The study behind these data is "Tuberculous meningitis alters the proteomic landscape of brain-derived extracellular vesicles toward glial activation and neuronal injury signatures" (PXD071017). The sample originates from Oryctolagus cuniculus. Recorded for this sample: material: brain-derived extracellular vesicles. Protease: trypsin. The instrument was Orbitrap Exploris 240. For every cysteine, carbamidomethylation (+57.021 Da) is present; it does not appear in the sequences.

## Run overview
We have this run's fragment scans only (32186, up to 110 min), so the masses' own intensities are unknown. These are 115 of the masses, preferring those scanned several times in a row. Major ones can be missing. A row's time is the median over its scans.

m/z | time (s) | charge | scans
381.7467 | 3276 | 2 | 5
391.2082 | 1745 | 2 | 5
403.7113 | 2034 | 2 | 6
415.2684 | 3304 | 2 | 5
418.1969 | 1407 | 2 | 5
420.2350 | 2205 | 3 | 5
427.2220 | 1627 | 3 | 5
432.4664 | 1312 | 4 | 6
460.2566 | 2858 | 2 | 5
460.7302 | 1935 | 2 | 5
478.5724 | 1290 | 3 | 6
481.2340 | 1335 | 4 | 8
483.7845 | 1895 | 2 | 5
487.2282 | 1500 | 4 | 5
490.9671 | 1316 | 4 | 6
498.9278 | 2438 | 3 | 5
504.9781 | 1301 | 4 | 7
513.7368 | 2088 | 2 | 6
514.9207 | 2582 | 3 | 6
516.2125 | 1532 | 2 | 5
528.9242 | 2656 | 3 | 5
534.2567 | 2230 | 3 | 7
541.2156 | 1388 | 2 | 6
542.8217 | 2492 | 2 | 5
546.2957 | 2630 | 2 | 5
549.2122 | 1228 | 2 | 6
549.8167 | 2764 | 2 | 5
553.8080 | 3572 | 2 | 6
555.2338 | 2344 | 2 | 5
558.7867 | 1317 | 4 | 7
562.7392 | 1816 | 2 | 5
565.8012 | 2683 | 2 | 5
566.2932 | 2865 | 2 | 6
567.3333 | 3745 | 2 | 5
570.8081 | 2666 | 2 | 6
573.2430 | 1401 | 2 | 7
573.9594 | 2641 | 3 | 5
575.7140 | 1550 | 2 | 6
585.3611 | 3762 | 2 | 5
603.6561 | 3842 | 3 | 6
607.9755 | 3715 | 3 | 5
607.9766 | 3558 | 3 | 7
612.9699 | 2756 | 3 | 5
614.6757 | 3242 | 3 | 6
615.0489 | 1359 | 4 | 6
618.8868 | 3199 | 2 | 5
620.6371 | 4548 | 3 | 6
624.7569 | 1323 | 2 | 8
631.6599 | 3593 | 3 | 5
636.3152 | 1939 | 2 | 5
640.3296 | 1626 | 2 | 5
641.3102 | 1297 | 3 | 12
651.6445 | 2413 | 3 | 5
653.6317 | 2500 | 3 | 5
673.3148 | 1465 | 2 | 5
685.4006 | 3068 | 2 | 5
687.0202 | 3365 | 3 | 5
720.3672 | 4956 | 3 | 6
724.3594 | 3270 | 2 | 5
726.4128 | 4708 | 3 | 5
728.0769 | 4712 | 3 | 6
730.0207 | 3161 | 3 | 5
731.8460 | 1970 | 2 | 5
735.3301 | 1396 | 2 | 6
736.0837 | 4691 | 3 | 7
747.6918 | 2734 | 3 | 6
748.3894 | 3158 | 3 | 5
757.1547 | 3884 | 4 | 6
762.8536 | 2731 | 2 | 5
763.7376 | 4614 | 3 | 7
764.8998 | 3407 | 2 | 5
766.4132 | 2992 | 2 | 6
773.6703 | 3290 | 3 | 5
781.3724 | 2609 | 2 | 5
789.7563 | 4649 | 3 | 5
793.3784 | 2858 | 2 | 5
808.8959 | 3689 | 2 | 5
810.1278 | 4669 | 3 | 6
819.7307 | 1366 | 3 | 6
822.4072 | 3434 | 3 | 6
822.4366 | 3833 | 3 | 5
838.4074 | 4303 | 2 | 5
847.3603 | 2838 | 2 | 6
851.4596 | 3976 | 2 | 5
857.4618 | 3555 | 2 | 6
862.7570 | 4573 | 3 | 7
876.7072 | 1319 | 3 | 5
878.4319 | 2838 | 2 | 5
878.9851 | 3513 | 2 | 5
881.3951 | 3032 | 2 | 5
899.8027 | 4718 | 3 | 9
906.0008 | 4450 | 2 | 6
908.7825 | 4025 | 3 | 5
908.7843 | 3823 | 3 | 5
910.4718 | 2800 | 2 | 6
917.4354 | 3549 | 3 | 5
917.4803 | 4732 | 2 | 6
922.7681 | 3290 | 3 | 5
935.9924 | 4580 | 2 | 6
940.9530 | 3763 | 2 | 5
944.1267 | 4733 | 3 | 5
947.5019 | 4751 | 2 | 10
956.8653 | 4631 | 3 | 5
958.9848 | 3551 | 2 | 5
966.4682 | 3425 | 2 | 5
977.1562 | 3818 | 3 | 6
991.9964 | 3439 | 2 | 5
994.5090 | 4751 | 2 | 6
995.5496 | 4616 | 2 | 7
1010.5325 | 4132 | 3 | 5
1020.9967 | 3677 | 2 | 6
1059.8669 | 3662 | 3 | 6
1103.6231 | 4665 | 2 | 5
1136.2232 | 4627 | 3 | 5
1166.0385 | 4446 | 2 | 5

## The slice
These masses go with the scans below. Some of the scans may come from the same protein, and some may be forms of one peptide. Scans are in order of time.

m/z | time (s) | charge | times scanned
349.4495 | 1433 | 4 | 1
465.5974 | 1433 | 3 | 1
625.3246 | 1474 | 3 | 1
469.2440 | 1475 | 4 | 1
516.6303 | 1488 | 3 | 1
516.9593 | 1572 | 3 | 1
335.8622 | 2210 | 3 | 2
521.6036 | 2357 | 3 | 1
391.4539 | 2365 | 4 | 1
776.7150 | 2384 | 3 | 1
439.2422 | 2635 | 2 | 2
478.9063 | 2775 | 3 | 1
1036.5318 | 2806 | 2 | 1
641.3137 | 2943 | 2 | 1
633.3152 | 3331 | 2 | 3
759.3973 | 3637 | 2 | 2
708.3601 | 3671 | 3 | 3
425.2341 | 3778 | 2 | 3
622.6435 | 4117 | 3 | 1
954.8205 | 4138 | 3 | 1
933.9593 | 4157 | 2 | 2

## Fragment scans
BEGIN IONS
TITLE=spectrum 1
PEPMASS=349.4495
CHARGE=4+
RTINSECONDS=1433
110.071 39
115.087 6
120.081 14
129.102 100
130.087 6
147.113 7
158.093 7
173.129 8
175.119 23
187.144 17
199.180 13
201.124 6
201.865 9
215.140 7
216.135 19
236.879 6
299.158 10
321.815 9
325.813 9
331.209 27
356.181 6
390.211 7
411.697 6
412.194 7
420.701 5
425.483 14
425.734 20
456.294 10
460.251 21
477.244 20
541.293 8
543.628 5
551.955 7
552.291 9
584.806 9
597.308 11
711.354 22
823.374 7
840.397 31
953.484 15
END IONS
Possible peptides: {"IISKIENHEGVR": "secure"}
Matched peaks: 110.071 = imm(H) | 158.093 = y1-NH3 | 173.129 = internal-IS-CO | 175.119 = y1 | 199.180 = a2 | 201.124 = internal-IS | 216.135 = internal-SK | 299.158 = y5^2 | 331.209 = y3 | 356.181 = y6^2 | 390.211 = y10^3 | 411.697 = y7-H2O^2 | 412.194 = y7-NH3^2 | 420.701 = y7^2 | 460.251 = y4 | 477.244 = y8^2 | 541.293 = y9^2 | 552.291 = b10-H2O^2 | 584.806 = y10^2 | 597.308 = y5 | 711.354 = y6 | 823.374 = y7-NH3 | 840.397 = y7 | 953.484 = y8

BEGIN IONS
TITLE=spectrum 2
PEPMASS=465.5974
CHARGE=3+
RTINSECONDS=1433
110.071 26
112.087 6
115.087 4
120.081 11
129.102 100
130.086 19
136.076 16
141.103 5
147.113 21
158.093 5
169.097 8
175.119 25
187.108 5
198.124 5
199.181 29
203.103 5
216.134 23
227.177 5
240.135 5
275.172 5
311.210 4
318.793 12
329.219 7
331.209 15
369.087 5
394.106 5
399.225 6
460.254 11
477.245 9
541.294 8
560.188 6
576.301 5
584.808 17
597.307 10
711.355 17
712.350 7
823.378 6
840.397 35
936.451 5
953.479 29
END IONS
Same neutral mass as scan 1, in a different charge state and at about the same time. Shared peaks include that scan's y4, y5, y6, y7, y8, y8^2, y9^2 and y10^2.
Possible peptides: {"IISKIENHEGVR": "secure"}
Matched peaks: 110.071 = imm(H) | 112.087 = imm(R-NH3) | 158.093 = y1-NH3 | 175.119 = y1 | 198.124 = internal-SK-H2O | 199.181 = a2 | 216.134 = internal-SK | 227.177 = b2 | 311.210 = internal-ISK-H2O | 329.219 = internal-ISK | 331.209 = y3 | 460.254 = y4 | 477.245 = y8^2 | 541.294 = y9^2 | 584.808 = y10^2 | 597.307 = y5 | 711.355 = y6 | 823.378 = y7-NH3 | 840.397 = y7 | 936.451 = y8-NH3 | 953.479 = y8

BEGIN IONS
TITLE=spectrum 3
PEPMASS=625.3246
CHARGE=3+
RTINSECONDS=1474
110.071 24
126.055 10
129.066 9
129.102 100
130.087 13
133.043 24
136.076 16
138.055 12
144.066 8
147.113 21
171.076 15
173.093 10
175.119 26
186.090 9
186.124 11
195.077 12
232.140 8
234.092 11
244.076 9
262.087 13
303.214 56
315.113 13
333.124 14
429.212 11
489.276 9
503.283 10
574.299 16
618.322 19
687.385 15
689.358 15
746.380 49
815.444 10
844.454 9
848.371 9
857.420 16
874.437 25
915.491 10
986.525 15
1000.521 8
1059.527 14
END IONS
Possible peptides: {"KLTACLQGQQGAEADKR": "secure"}
Matched peaks: 129.066 = internal-GA | 133.043 = imm(C(cam)) | 173.093 = internal-TA | 175.119 = y1 | 303.214 = y2 | 429.212 = y8-NH3^2 | 489.276 = y4 | 574.299 = b5 | 618.322 = y5 | 687.385 = b6 | 689.358 = y6 | 746.380 = y7 | 815.444 = b7 | 874.437 = y8 | 1000.521 = b9
Probable second peptide in the scan: CTAANVQGEAVK/2 at m/z 624.31, with 147.113 = y1 | 262.087 = b2 | 333.124 = b3 | 503.283 = y5 | 844.454 = y8 | 915.491 = y9 | 986.525 = y10

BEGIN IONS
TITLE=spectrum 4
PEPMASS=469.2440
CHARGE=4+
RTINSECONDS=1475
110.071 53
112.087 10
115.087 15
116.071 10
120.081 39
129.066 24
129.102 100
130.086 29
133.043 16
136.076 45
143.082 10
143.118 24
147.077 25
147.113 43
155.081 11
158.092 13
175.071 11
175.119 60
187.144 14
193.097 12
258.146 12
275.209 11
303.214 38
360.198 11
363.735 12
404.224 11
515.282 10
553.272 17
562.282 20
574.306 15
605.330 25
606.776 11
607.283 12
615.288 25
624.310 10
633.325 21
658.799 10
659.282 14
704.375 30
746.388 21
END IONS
The same neutral mass as scan 3, at another charge and at about the same time. Recurring here: scan 3's b5, y1, y2 and y7.
Possible peptides: {"KLTACLQGQQGAEADKR": "probable"}
Matched peaks: 112.087 = imm(R-NH3) | 133.043 = imm(C(cam)) | 158.092 = y1-NH3 | 175.119 = y1 | 303.214 = y2 | 574.306 = b5 | 746.388 = y7

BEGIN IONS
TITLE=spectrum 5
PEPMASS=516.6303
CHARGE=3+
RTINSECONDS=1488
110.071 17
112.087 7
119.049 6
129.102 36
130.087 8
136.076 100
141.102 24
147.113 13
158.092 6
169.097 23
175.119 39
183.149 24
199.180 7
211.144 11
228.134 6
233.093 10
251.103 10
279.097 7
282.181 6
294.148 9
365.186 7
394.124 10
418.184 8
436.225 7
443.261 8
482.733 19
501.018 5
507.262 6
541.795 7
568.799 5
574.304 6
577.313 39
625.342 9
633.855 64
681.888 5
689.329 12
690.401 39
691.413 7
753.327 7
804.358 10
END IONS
Possible peptides: {"APIIAVTRNHQTAR": "probable"}
Matched peaks: 110.071 = imm(H) | 112.087 = imm(R-NH3) | 141.102 = a2 | 158.092 = y1-NH3 | 169.097 = b2 | 175.119 = y1 | 183.149 = internal-PI-CO | 211.144 = internal-PI | 282.181 = b3 | 541.795 = y9^2 | 568.799 = y10-NH3^2 | 577.313 = y10^2 | 625.342 = y11-NH3^2 | 633.855 = y11^2 | 681.888 = y12-NH3^2 | 690.401 = y12^2
Probable second peptide in the scan: YDDMAAAM[+15.9949]K/2 at m/z 516.21, with 147.113 = y1 | 279.097 = b2 | 294.148 = y2 | 365.186 = y3 | 394.124 = b3 | 436.225 = y4 | 507.262 = y5 | 753.327 = y7

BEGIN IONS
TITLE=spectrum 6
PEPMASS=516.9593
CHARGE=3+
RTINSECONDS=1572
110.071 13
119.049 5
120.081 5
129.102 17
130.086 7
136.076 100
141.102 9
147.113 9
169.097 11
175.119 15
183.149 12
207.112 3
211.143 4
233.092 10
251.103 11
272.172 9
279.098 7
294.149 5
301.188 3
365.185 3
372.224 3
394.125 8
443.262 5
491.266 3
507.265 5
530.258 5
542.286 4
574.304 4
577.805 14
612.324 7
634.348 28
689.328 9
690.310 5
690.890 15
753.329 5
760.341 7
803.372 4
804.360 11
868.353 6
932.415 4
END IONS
Relative to scan 5, the neutral mass is about 0.99 Da heavier. Recurring here: scan 5's b2 and y1. Moved by the same mass, divided by the ion's charge: scan 5's y9^2 to 542.286, y10^2 to 577.805, y11^2 to 634.348, y12^2 to 690.890.
Possible peptides: {"APIIAVTRN[+0.9840]HQTAR": "probable"}
Matched peaks: 110.071 = imm(H) | 141.102 = a2 | 169.097 = b2 | 175.119 = y1 | 542.286 = y9^2 | 577.805 = y10^2 | 612.324 = y5 | 634.348 = y11^2 | 690.890 = y12^2

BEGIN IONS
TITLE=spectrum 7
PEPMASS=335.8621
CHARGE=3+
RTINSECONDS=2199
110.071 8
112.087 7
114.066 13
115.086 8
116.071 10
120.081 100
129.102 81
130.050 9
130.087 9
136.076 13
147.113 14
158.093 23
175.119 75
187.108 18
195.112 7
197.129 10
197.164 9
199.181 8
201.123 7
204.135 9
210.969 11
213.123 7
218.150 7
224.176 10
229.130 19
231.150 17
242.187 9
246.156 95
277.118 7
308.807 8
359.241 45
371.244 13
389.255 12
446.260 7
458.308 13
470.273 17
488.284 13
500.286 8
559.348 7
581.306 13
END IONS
Possible peptides: {"KLFEELAR": "secure"}
Matched peaks: 112.087 = imm(R-NH3) | 120.081 = imm(F) | 158.093 = y1-NH3 | 175.119 = y1 | 224.176 = b2-H2O | 229.130 = y2-NH3 | 242.187 = b2 | 246.156 = y2 | 277.118 = internal-FE | 359.241 = y3 | 371.244 = b3-H2O | 389.255 = b3 | 470.273 = y4-H2O | 488.284 = y4 | 500.286 = b4-H2O

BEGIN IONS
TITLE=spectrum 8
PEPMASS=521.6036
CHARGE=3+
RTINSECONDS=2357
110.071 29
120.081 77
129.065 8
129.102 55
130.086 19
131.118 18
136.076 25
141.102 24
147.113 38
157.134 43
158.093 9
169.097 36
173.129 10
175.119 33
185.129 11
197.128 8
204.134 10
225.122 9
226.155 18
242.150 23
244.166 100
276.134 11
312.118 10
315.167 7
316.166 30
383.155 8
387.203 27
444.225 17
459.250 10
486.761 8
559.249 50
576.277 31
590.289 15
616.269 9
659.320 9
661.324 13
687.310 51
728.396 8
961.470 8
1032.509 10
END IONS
Possible peptides: {"AIGAFAAAESFDHKK": "probable"}
Matched peaks: 110.071 = imm(H) | 120.081 = imm(F) | 129.102 = y1-H2O | 130.086 = y1-NH3 | 147.113 = y1 | 157.134 = a2 | 185.129 = b2 | 242.150 = b3 | 276.134 = internal-GAF | 661.324 = y12^2 | 961.470 = y8 | 1032.509 = y9

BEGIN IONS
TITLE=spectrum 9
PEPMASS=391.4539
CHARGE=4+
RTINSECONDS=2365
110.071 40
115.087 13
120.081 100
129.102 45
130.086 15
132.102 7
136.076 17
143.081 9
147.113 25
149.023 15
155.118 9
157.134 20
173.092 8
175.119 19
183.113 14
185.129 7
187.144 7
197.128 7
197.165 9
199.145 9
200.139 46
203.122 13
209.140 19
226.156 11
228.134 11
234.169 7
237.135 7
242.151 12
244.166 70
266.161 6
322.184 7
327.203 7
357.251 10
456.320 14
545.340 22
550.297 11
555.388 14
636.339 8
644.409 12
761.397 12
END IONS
The same neutral mass as scan 8, in a different charge state and at about the same time. The peaks in common include scan 8's b2, b3 and y1.
Possible peptides: {"AIGAFAAAESFDHKK": "probable"}
Matched peaks: 110.071 = imm(H) | 120.081 = imm(F) | 129.102 = y1-H2O | 130.086 = y1-NH3 | 147.113 = y1 | 157.134 = a2 | 185.129 = b2 | 242.151 = b3 | 761.397 = y6

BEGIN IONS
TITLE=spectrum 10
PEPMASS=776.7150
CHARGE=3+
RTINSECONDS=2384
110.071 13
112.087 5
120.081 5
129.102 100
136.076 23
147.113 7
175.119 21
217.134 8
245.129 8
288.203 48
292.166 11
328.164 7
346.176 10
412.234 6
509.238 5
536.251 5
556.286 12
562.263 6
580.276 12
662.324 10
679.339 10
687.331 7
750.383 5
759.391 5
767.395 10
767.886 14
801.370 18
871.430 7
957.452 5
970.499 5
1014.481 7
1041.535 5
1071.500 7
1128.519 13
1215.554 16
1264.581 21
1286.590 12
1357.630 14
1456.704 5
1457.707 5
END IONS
Possible peptides: {"YKPFTYAVAASGGGGVNMGSHQK picked at isotope +1": "secure"}
Matched peaks: 110.071 = imm(H) | 120.081 = imm(F) | 129.102 = y1-H2O | 136.076 = imm(Y) | 147.113 = y1 | 292.166 = b2 | 328.164 = internal-GGVN | 346.176 = internal-PFT | 412.234 = y3 | 509.238 = internal-PFTY | 536.251 = y11^2 | 556.286 = y5 | 580.276 = internal-PFTYA | 687.331 = y6 | 801.370 = y7 | 871.430 = b7 | 957.452 = y9 | 970.499 = b8 | 1014.481 = y10 | 1041.535 = b9 | 1071.500 = y11 | 1128.519 = y12 | 1215.554 = y13 | 1286.590 = y14 | 1357.630 = y15 | 1456.704 = y16 | 1457.707 = y16 iso1

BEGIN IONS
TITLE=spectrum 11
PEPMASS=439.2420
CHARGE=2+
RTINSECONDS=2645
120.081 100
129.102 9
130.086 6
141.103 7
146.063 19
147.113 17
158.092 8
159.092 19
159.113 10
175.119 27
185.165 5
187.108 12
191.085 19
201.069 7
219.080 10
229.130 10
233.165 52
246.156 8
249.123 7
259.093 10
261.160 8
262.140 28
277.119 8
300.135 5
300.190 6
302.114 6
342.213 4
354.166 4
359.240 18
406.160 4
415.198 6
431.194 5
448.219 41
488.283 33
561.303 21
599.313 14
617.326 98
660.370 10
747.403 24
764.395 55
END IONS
Compared with scan 7, this peptide measures about 128.10 Da lighter. Shared peaks include that scan's y1, y2, y3 and y4. Moved by the same mass: scan 7's b3 to 261.160 (b2 here).
Possible peptides: {"LFEELAR": "secure"}
Matched peaks: 120.081 = imm(F) | 158.092 = y1-NH3 | 175.119 = y1 | 229.130 = y2-NH3 | 233.165 = a2 | 246.156 = y2 | 249.123 = internal-FE-CO | 259.093 = internal-EE | 261.160 = b2 | 277.119 = internal-FE | 342.213 = y3-NH3 | 359.240 = y3 | 406.160 = internal-FEE | 488.283 = y4 | 599.313 = y5-H2O | 617.326 = y5 | 764.395 = y6
Probable second peptide in the scan: MSVIWDK/2 at m/z 439.73, with 147.113 = y1 | 219.080 = b2 | 262.140 = y2 | 448.219 = y3 | 561.303 = y4 | 660.370 = y5 | 747.403 = y6

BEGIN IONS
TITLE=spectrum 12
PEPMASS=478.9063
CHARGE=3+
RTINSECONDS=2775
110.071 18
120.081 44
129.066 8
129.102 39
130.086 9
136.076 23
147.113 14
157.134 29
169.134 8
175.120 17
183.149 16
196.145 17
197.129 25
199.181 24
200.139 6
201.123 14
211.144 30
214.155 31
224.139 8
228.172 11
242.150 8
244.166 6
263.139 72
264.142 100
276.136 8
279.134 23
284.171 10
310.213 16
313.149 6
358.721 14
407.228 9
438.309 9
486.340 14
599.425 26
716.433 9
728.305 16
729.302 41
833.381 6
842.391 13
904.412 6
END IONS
Against scan 8, the neutral mass is about 128.09 Da lighter. Recurring here: that scan's b3 and y1. Shifted by that mass: that scan's y8 to 833.381 (y7 here), y9 to 904.412 (y8 here).
Possible peptides: {"AIGAFAAAESFDHK": "probable"}
Matched peaks: 110.071 = imm(H) | 120.081 = imm(F) | 129.102 = y1-H2O | 130.086 = y1-NH3 | 147.113 = y1 | 157.134 = a2 | 214.155 = a3 | 224.139 = b3-H2O | 242.150 = b3 | 276.136 = internal-GAF | 284.171 = y2 | 833.381 = y7 | 904.412 = y8

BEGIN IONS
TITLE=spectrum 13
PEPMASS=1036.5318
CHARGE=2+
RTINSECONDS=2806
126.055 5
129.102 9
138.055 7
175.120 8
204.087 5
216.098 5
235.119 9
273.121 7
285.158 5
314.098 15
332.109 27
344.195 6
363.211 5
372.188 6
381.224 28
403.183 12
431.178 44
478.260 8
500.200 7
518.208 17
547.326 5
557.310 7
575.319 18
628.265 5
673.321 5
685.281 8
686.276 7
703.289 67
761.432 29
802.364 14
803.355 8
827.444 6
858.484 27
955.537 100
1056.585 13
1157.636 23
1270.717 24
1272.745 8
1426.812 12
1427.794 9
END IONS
Possible peptides: {"[+42.0106]-SSDVSQGVITTPPPPSVPHK": "secure"}
Matched peaks: 129.102 = y1-H2O | 216.098 = internal-SQ | 235.119 = internal-PH | 273.121 = internal-SQG | 285.158 = internal-QGV | 314.098 = b3-H2O | 332.109 = b3 | 372.188 = internal-VSQG | 381.224 = y3 | 403.183 = a4 | 431.178 = b4 | 500.200 = b5-H2O | 518.208 = b5 | 575.319 = internal-PPPPSV | 685.281 = b7-H2O | 703.289 = b7 | 761.432 = y7 | 802.364 = b8 | 858.484 = y8 | 955.537 = y9 | 1056.585 = y10 | 1157.636 = y11 | 1270.717 = y12 | 1426.812 = y14

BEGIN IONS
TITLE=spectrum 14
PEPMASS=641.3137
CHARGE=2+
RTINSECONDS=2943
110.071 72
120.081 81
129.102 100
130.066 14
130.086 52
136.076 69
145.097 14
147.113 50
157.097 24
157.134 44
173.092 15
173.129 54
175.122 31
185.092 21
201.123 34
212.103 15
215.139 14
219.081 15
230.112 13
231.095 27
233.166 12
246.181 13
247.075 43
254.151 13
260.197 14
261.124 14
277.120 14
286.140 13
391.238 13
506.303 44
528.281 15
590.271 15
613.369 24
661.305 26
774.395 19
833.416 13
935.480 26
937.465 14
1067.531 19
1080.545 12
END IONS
Possible peptides: {"MDVGGLSDPYVK picked at isotope +1": "probable"}
Matched peaks: 129.102 = y1-H2O | 130.086 = y1-NH3 | 136.076 = imm(Y) | 147.113 = y1 | 219.081 = a2 | 246.181 = y2 | 247.075 = b2 | 506.303 = y4 | 935.480 = y9

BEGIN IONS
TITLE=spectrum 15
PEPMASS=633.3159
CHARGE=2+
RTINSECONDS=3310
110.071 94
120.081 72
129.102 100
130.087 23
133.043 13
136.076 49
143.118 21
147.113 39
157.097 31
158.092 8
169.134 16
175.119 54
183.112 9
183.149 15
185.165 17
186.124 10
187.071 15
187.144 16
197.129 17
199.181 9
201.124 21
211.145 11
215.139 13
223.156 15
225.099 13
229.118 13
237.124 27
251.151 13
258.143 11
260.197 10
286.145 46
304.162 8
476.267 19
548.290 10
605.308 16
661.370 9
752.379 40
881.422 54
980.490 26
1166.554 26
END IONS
Possible peptides: {"VGEVEFEGLMR": "secure"}
Matched peaks: 120.081 = imm(F) | 129.102 = a2 | 157.097 = b2 | 158.092 = y1-NH3 | 175.119 = y1 | 187.071 = internal-GE | 201.124 = internal-EV-CO | 229.118 = internal-EV | 258.143 = a3 | 476.267 = y4 | 605.308 = y5 | 752.379 = y6 | 881.422 = y7 | 980.490 = y8 | 1166.554 = y10

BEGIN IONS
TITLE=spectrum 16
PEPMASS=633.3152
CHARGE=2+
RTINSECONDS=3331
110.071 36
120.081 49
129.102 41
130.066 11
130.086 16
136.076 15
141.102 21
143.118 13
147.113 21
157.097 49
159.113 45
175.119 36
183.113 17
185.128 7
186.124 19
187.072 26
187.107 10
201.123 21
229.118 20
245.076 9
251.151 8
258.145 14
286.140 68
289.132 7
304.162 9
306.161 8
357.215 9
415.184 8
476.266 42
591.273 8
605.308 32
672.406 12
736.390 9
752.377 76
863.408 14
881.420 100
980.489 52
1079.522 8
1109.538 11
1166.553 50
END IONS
The same precursor as scan 15 and at about the same time. The peaks in common include that scan's b2, y1, y4, y5, y6, y7, y8 and y10.
Possible peptides: {"VGEVEFEGLMR": "secure"}
Matched peaks: 120.081 = imm(F) | 129.102 = a2 | 157.097 = b2 | 175.119 = y1 | 187.072 = internal-GE | 201.123 = internal-EV-CO | 229.118 = internal-EV | 258.145 = a3 | 286.140 = b3 | 289.132 = y2-NH3 | 306.161 = y2 | 415.184 = internal-GEVE | 476.266 = y4 | 605.308 = y5 | 752.377 = y6 | 863.408 = y7-H2O | 881.420 = y7 | 980.489 = y8 | 1109.538 = y9 | 1166.553 = y10

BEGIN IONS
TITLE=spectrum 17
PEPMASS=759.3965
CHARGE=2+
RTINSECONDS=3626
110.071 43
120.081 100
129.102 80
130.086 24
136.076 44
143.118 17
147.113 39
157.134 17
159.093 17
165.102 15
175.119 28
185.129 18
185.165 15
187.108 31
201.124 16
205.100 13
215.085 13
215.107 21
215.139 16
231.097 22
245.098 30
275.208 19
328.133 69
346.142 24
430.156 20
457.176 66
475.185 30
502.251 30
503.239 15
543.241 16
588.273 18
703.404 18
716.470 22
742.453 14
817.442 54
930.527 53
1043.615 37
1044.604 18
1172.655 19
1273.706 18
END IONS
Possible peptides: {"[+42.0106]-AMTELLNAEDIKK": "secure"}
Matched peaks: 129.102 = y1-H2O | 130.086 = y1-NH3 | 147.113 = y1 | 231.097 = internal-TE | 245.098 = b2 | 275.208 = y2 | 328.133 = b3-H2O | 346.142 = b3 | 430.156 = internal-NAED | 457.176 = b4-H2O | 475.185 = b4 | 588.273 = b5 | 703.404 = y6 | 817.442 = y7 | 930.527 = y8 | 1043.615 = y9 | 1172.655 = y10 | 1273.706 = y11

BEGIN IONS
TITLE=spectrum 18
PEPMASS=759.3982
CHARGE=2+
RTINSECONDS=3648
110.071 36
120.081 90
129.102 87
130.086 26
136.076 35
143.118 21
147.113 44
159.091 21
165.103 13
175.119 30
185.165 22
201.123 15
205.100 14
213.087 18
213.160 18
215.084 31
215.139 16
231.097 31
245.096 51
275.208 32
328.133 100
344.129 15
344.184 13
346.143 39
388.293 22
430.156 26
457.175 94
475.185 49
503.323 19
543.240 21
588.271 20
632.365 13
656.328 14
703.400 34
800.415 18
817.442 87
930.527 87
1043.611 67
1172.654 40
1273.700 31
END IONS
Same precursor as scan 17 and at about the same time. Shared peaks include that scan's y1, y2, y6, y7, y8, y9, y10 and y11.
Possible peptides: {"[+42.0106]-AMTELLNAEDIKK": "secure"}
Matched peaks: 129.102 = y1-H2O | 130.086 = y1-NH3 | 147.113 = y1 | 213.087 = internal-TE-H2O | 231.097 = internal-TE | 245.096 = b2 | 275.208 = y2 | 328.133 = b3-H2O | 344.184 = internal-TEL | 346.143 = b3 | 388.293 = y3 | 430.156 = internal-NAED | 457.175 = b4-H2O | 475.185 = b4 | 503.323 = y4 | 588.271 = b5 | 632.365 = y5 | 703.400 = y6 | 800.415 = y7-NH3 | 817.442 = y7 | 930.527 = y8 | 1043.611 = y9 | 1172.654 = y10 | 1273.700 = y11

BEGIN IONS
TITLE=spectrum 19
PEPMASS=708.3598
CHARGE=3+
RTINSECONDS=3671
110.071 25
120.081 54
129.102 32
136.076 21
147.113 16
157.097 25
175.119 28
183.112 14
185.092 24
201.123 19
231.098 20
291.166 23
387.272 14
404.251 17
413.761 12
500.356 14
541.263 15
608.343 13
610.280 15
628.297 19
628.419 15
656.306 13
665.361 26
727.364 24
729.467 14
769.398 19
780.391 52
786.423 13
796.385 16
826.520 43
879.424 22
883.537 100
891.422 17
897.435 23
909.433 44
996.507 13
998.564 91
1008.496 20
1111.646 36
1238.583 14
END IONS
Possible peptides: {"QKGPDFLVTEVEN[+0.9840]GGFLGSK": "secure"}
Matched peaks: 120.081 = b2-H2O^2 | 129.102 = y1-H2O | 147.113 = y1 | 291.166 = y3 | 404.251 = y4 | 608.343 = y6 | 656.306 = b6-NH3 | 665.361 = y7 | 769.398 = b7-NH3 | 780.391 = y8 | 786.423 = b7 | 891.422 = y9-H2O | 909.433 = y9 | 1008.496 = y10 | 1238.583 = y12

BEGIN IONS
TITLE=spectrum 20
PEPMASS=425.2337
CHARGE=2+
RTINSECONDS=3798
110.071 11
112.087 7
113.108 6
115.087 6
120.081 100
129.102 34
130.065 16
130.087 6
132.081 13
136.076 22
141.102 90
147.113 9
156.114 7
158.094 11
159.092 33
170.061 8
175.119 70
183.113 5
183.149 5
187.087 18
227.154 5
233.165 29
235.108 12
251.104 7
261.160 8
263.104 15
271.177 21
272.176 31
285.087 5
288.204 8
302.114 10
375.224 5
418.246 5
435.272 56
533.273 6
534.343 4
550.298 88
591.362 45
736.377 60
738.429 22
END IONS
Possible peptides: no peptide assigned

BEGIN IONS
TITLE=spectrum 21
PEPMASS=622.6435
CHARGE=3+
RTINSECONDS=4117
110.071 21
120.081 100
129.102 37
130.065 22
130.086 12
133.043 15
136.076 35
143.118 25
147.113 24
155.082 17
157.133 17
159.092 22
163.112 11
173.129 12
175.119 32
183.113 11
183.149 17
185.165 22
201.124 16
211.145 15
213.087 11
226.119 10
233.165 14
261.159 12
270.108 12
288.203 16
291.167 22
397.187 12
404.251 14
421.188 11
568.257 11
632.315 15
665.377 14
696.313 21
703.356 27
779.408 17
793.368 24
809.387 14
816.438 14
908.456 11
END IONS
Relative to scan 19, the neutral mass is about 257.15 Da lighter. Shared peaks include that scan's y1, y3 and y4.
Possible peptides: {"GPDFLVTEVENGGFLGSK": "probable"}
Matched peaks: 120.081 = imm(F) | 129.102 = y1-H2O | 130.086 = y1-NH3 | 147.113 = y1 | 155.082 = b2 | 270.108 = b3 | 291.167 = y3 | 404.251 = y4 | 779.408 = y8 | 908.456 = y9

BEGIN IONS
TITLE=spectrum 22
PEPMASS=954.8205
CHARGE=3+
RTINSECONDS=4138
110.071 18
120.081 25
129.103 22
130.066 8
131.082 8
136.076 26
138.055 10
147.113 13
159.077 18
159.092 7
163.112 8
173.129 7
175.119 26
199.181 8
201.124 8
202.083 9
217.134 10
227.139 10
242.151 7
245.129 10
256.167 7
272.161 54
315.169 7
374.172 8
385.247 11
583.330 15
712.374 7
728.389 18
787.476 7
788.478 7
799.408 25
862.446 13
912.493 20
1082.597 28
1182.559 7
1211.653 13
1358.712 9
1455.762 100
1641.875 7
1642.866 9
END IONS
Possible peptides: {"SALLYDSLQTESVPFEGLLSEGHTIR": "secure"}
Matched peaks: 110.071 = imm(H) | 120.081 = imm(F) | 131.082 = a2 | 136.076 = imm(Y) | 159.077 = b2 | 173.129 = internal-SL-CO | 175.119 = y1 | 201.124 = internal-SL | 217.134 = internal-PF-CO | 242.151 = internal-LQ | 245.129 = internal-PF | 272.161 = b3 | 374.172 = internal-PFE | 385.247 = b4 | 583.330 = y5 | 712.374 = y6 | 728.389 = y13^2 | 799.408 = y7 | 912.493 = y8 | 1082.597 = y10 | 1211.653 = y11 | 1358.712 = y12 | 1455.762 = y13 | 1641.875 = y15 | 1642.866 = y15 iso1

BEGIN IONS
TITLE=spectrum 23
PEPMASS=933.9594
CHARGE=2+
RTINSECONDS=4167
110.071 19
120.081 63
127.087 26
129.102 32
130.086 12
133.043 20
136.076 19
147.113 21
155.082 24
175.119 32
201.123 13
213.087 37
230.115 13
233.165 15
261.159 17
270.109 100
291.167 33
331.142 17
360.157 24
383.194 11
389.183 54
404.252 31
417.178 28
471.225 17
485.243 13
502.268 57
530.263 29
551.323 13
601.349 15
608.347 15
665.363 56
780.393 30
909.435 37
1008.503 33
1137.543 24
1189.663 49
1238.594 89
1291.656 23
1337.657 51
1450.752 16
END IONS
Against scan 21, this peptide measures about 1.00 Da heavier. Recurring here: scan 21's b2, b3, y1, y3 and y4. Moved by the same mass: that scan's y8 to 780.393, y9 to 909.435.
Possible peptides: {"GPDFLVTEVEN[+0.9840]GGFLGSK": "secure"}
Matched peaks: 120.081 = imm(F) | 127.087 = a2 | 129.102 = y1-H2O | 130.086 = y1-NH3 | 147.113 = y1 | 155.082 = b2 | 201.123 = internal-VT | 213.087 = internal-PD | 233.165 = internal-FL-CO | 261.159 = internal-FL | 270.109 = b3 | 291.167 = y3 | 360.157 = internal-PDF | 389.183 = a4 | 404.252 = y4 | 417.178 = b4 | 502.268 = a5 | 530.263 = b5 | 551.323 = y5 | 608.347 = y6 | 665.363 = y7 | 780.393 = y8 | 909.435 = y9 | 1008.503 = y10 | 1137.543 = y11 | 1238.594 = y12 | 1337.657 = y13 | 1450.752 = y14

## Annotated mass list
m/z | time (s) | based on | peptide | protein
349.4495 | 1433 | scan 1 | IISKIENHEGVR | PKM
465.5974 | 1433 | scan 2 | IISKIENHEGVR | PKM
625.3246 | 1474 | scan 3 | KLTACLQGQQGAEADKR | ARHGAP44
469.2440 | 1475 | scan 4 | KLTACLQGQQGAEADKR | ARHGAP44
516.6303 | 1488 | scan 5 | APIIAVTRNHQTAR | PKM
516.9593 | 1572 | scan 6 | APIIAVTRN[+0.9840]HQTAR | PKM
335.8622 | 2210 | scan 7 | KLFEELAR | PKM
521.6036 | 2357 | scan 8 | AIGAFAAAESFDHKK | PVALB
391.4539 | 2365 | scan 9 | AIGAFAAAESFDHKK | PVALB
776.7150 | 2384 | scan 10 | YKPFTYAVAASGGGGVNMGSHQK picked at isotope +1 | ADD3
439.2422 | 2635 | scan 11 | LFEELAR | PKM
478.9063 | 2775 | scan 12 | AIGAFAAAESFDHK | PVALB
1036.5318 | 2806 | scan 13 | [+42.0106]-SSDVSQGVITTPPPPSVPHK | ADD3
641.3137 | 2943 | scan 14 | MDVGGLSDPYVK picked at isotope +1 | -
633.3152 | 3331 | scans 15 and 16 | VGEVEFEGLMR | ADD3
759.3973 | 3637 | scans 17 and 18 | [+42.0106]-AMTELLNAEDIKK | PVALB
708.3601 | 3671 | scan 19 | QKGPDFLVTEVEN[+0.9840]GGFLGSK | PKM
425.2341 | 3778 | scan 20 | unknown | -
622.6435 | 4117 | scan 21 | GPDFLVTEVENGGFLGSK | PKM
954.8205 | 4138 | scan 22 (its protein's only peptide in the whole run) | SALLYDSLQTESVPFEGLLSEGHTIR | Seizure related 6 homolog like (U3KM98) (rests on one peptide)
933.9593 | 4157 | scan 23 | GPDFLVTEVEN[+0.9840]GGFLGSK | PKM

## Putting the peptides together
- Scans 1, 2, 5, 6, 7, 11, 19, 21 and 23: 6 peptides of Pyruvate kinase PKM (PKM, P11974). These scans cover residues 187-206, 267-278, 393-400 and 448-461 of its 531 residues.
- Scans 8, 9, 12, 17 and 18: 3 peptides of Parvalbumin alpha (PVALB, P02624). These scans cover residues 2-29 of its 110 residues.
- Scans 10, 13, 15 and 16: 3 peptides of Adducin 3 (ADD3, U3KMQ6). These scans cover residues 2-21, 340-362 and 365-375 of its 705 residues.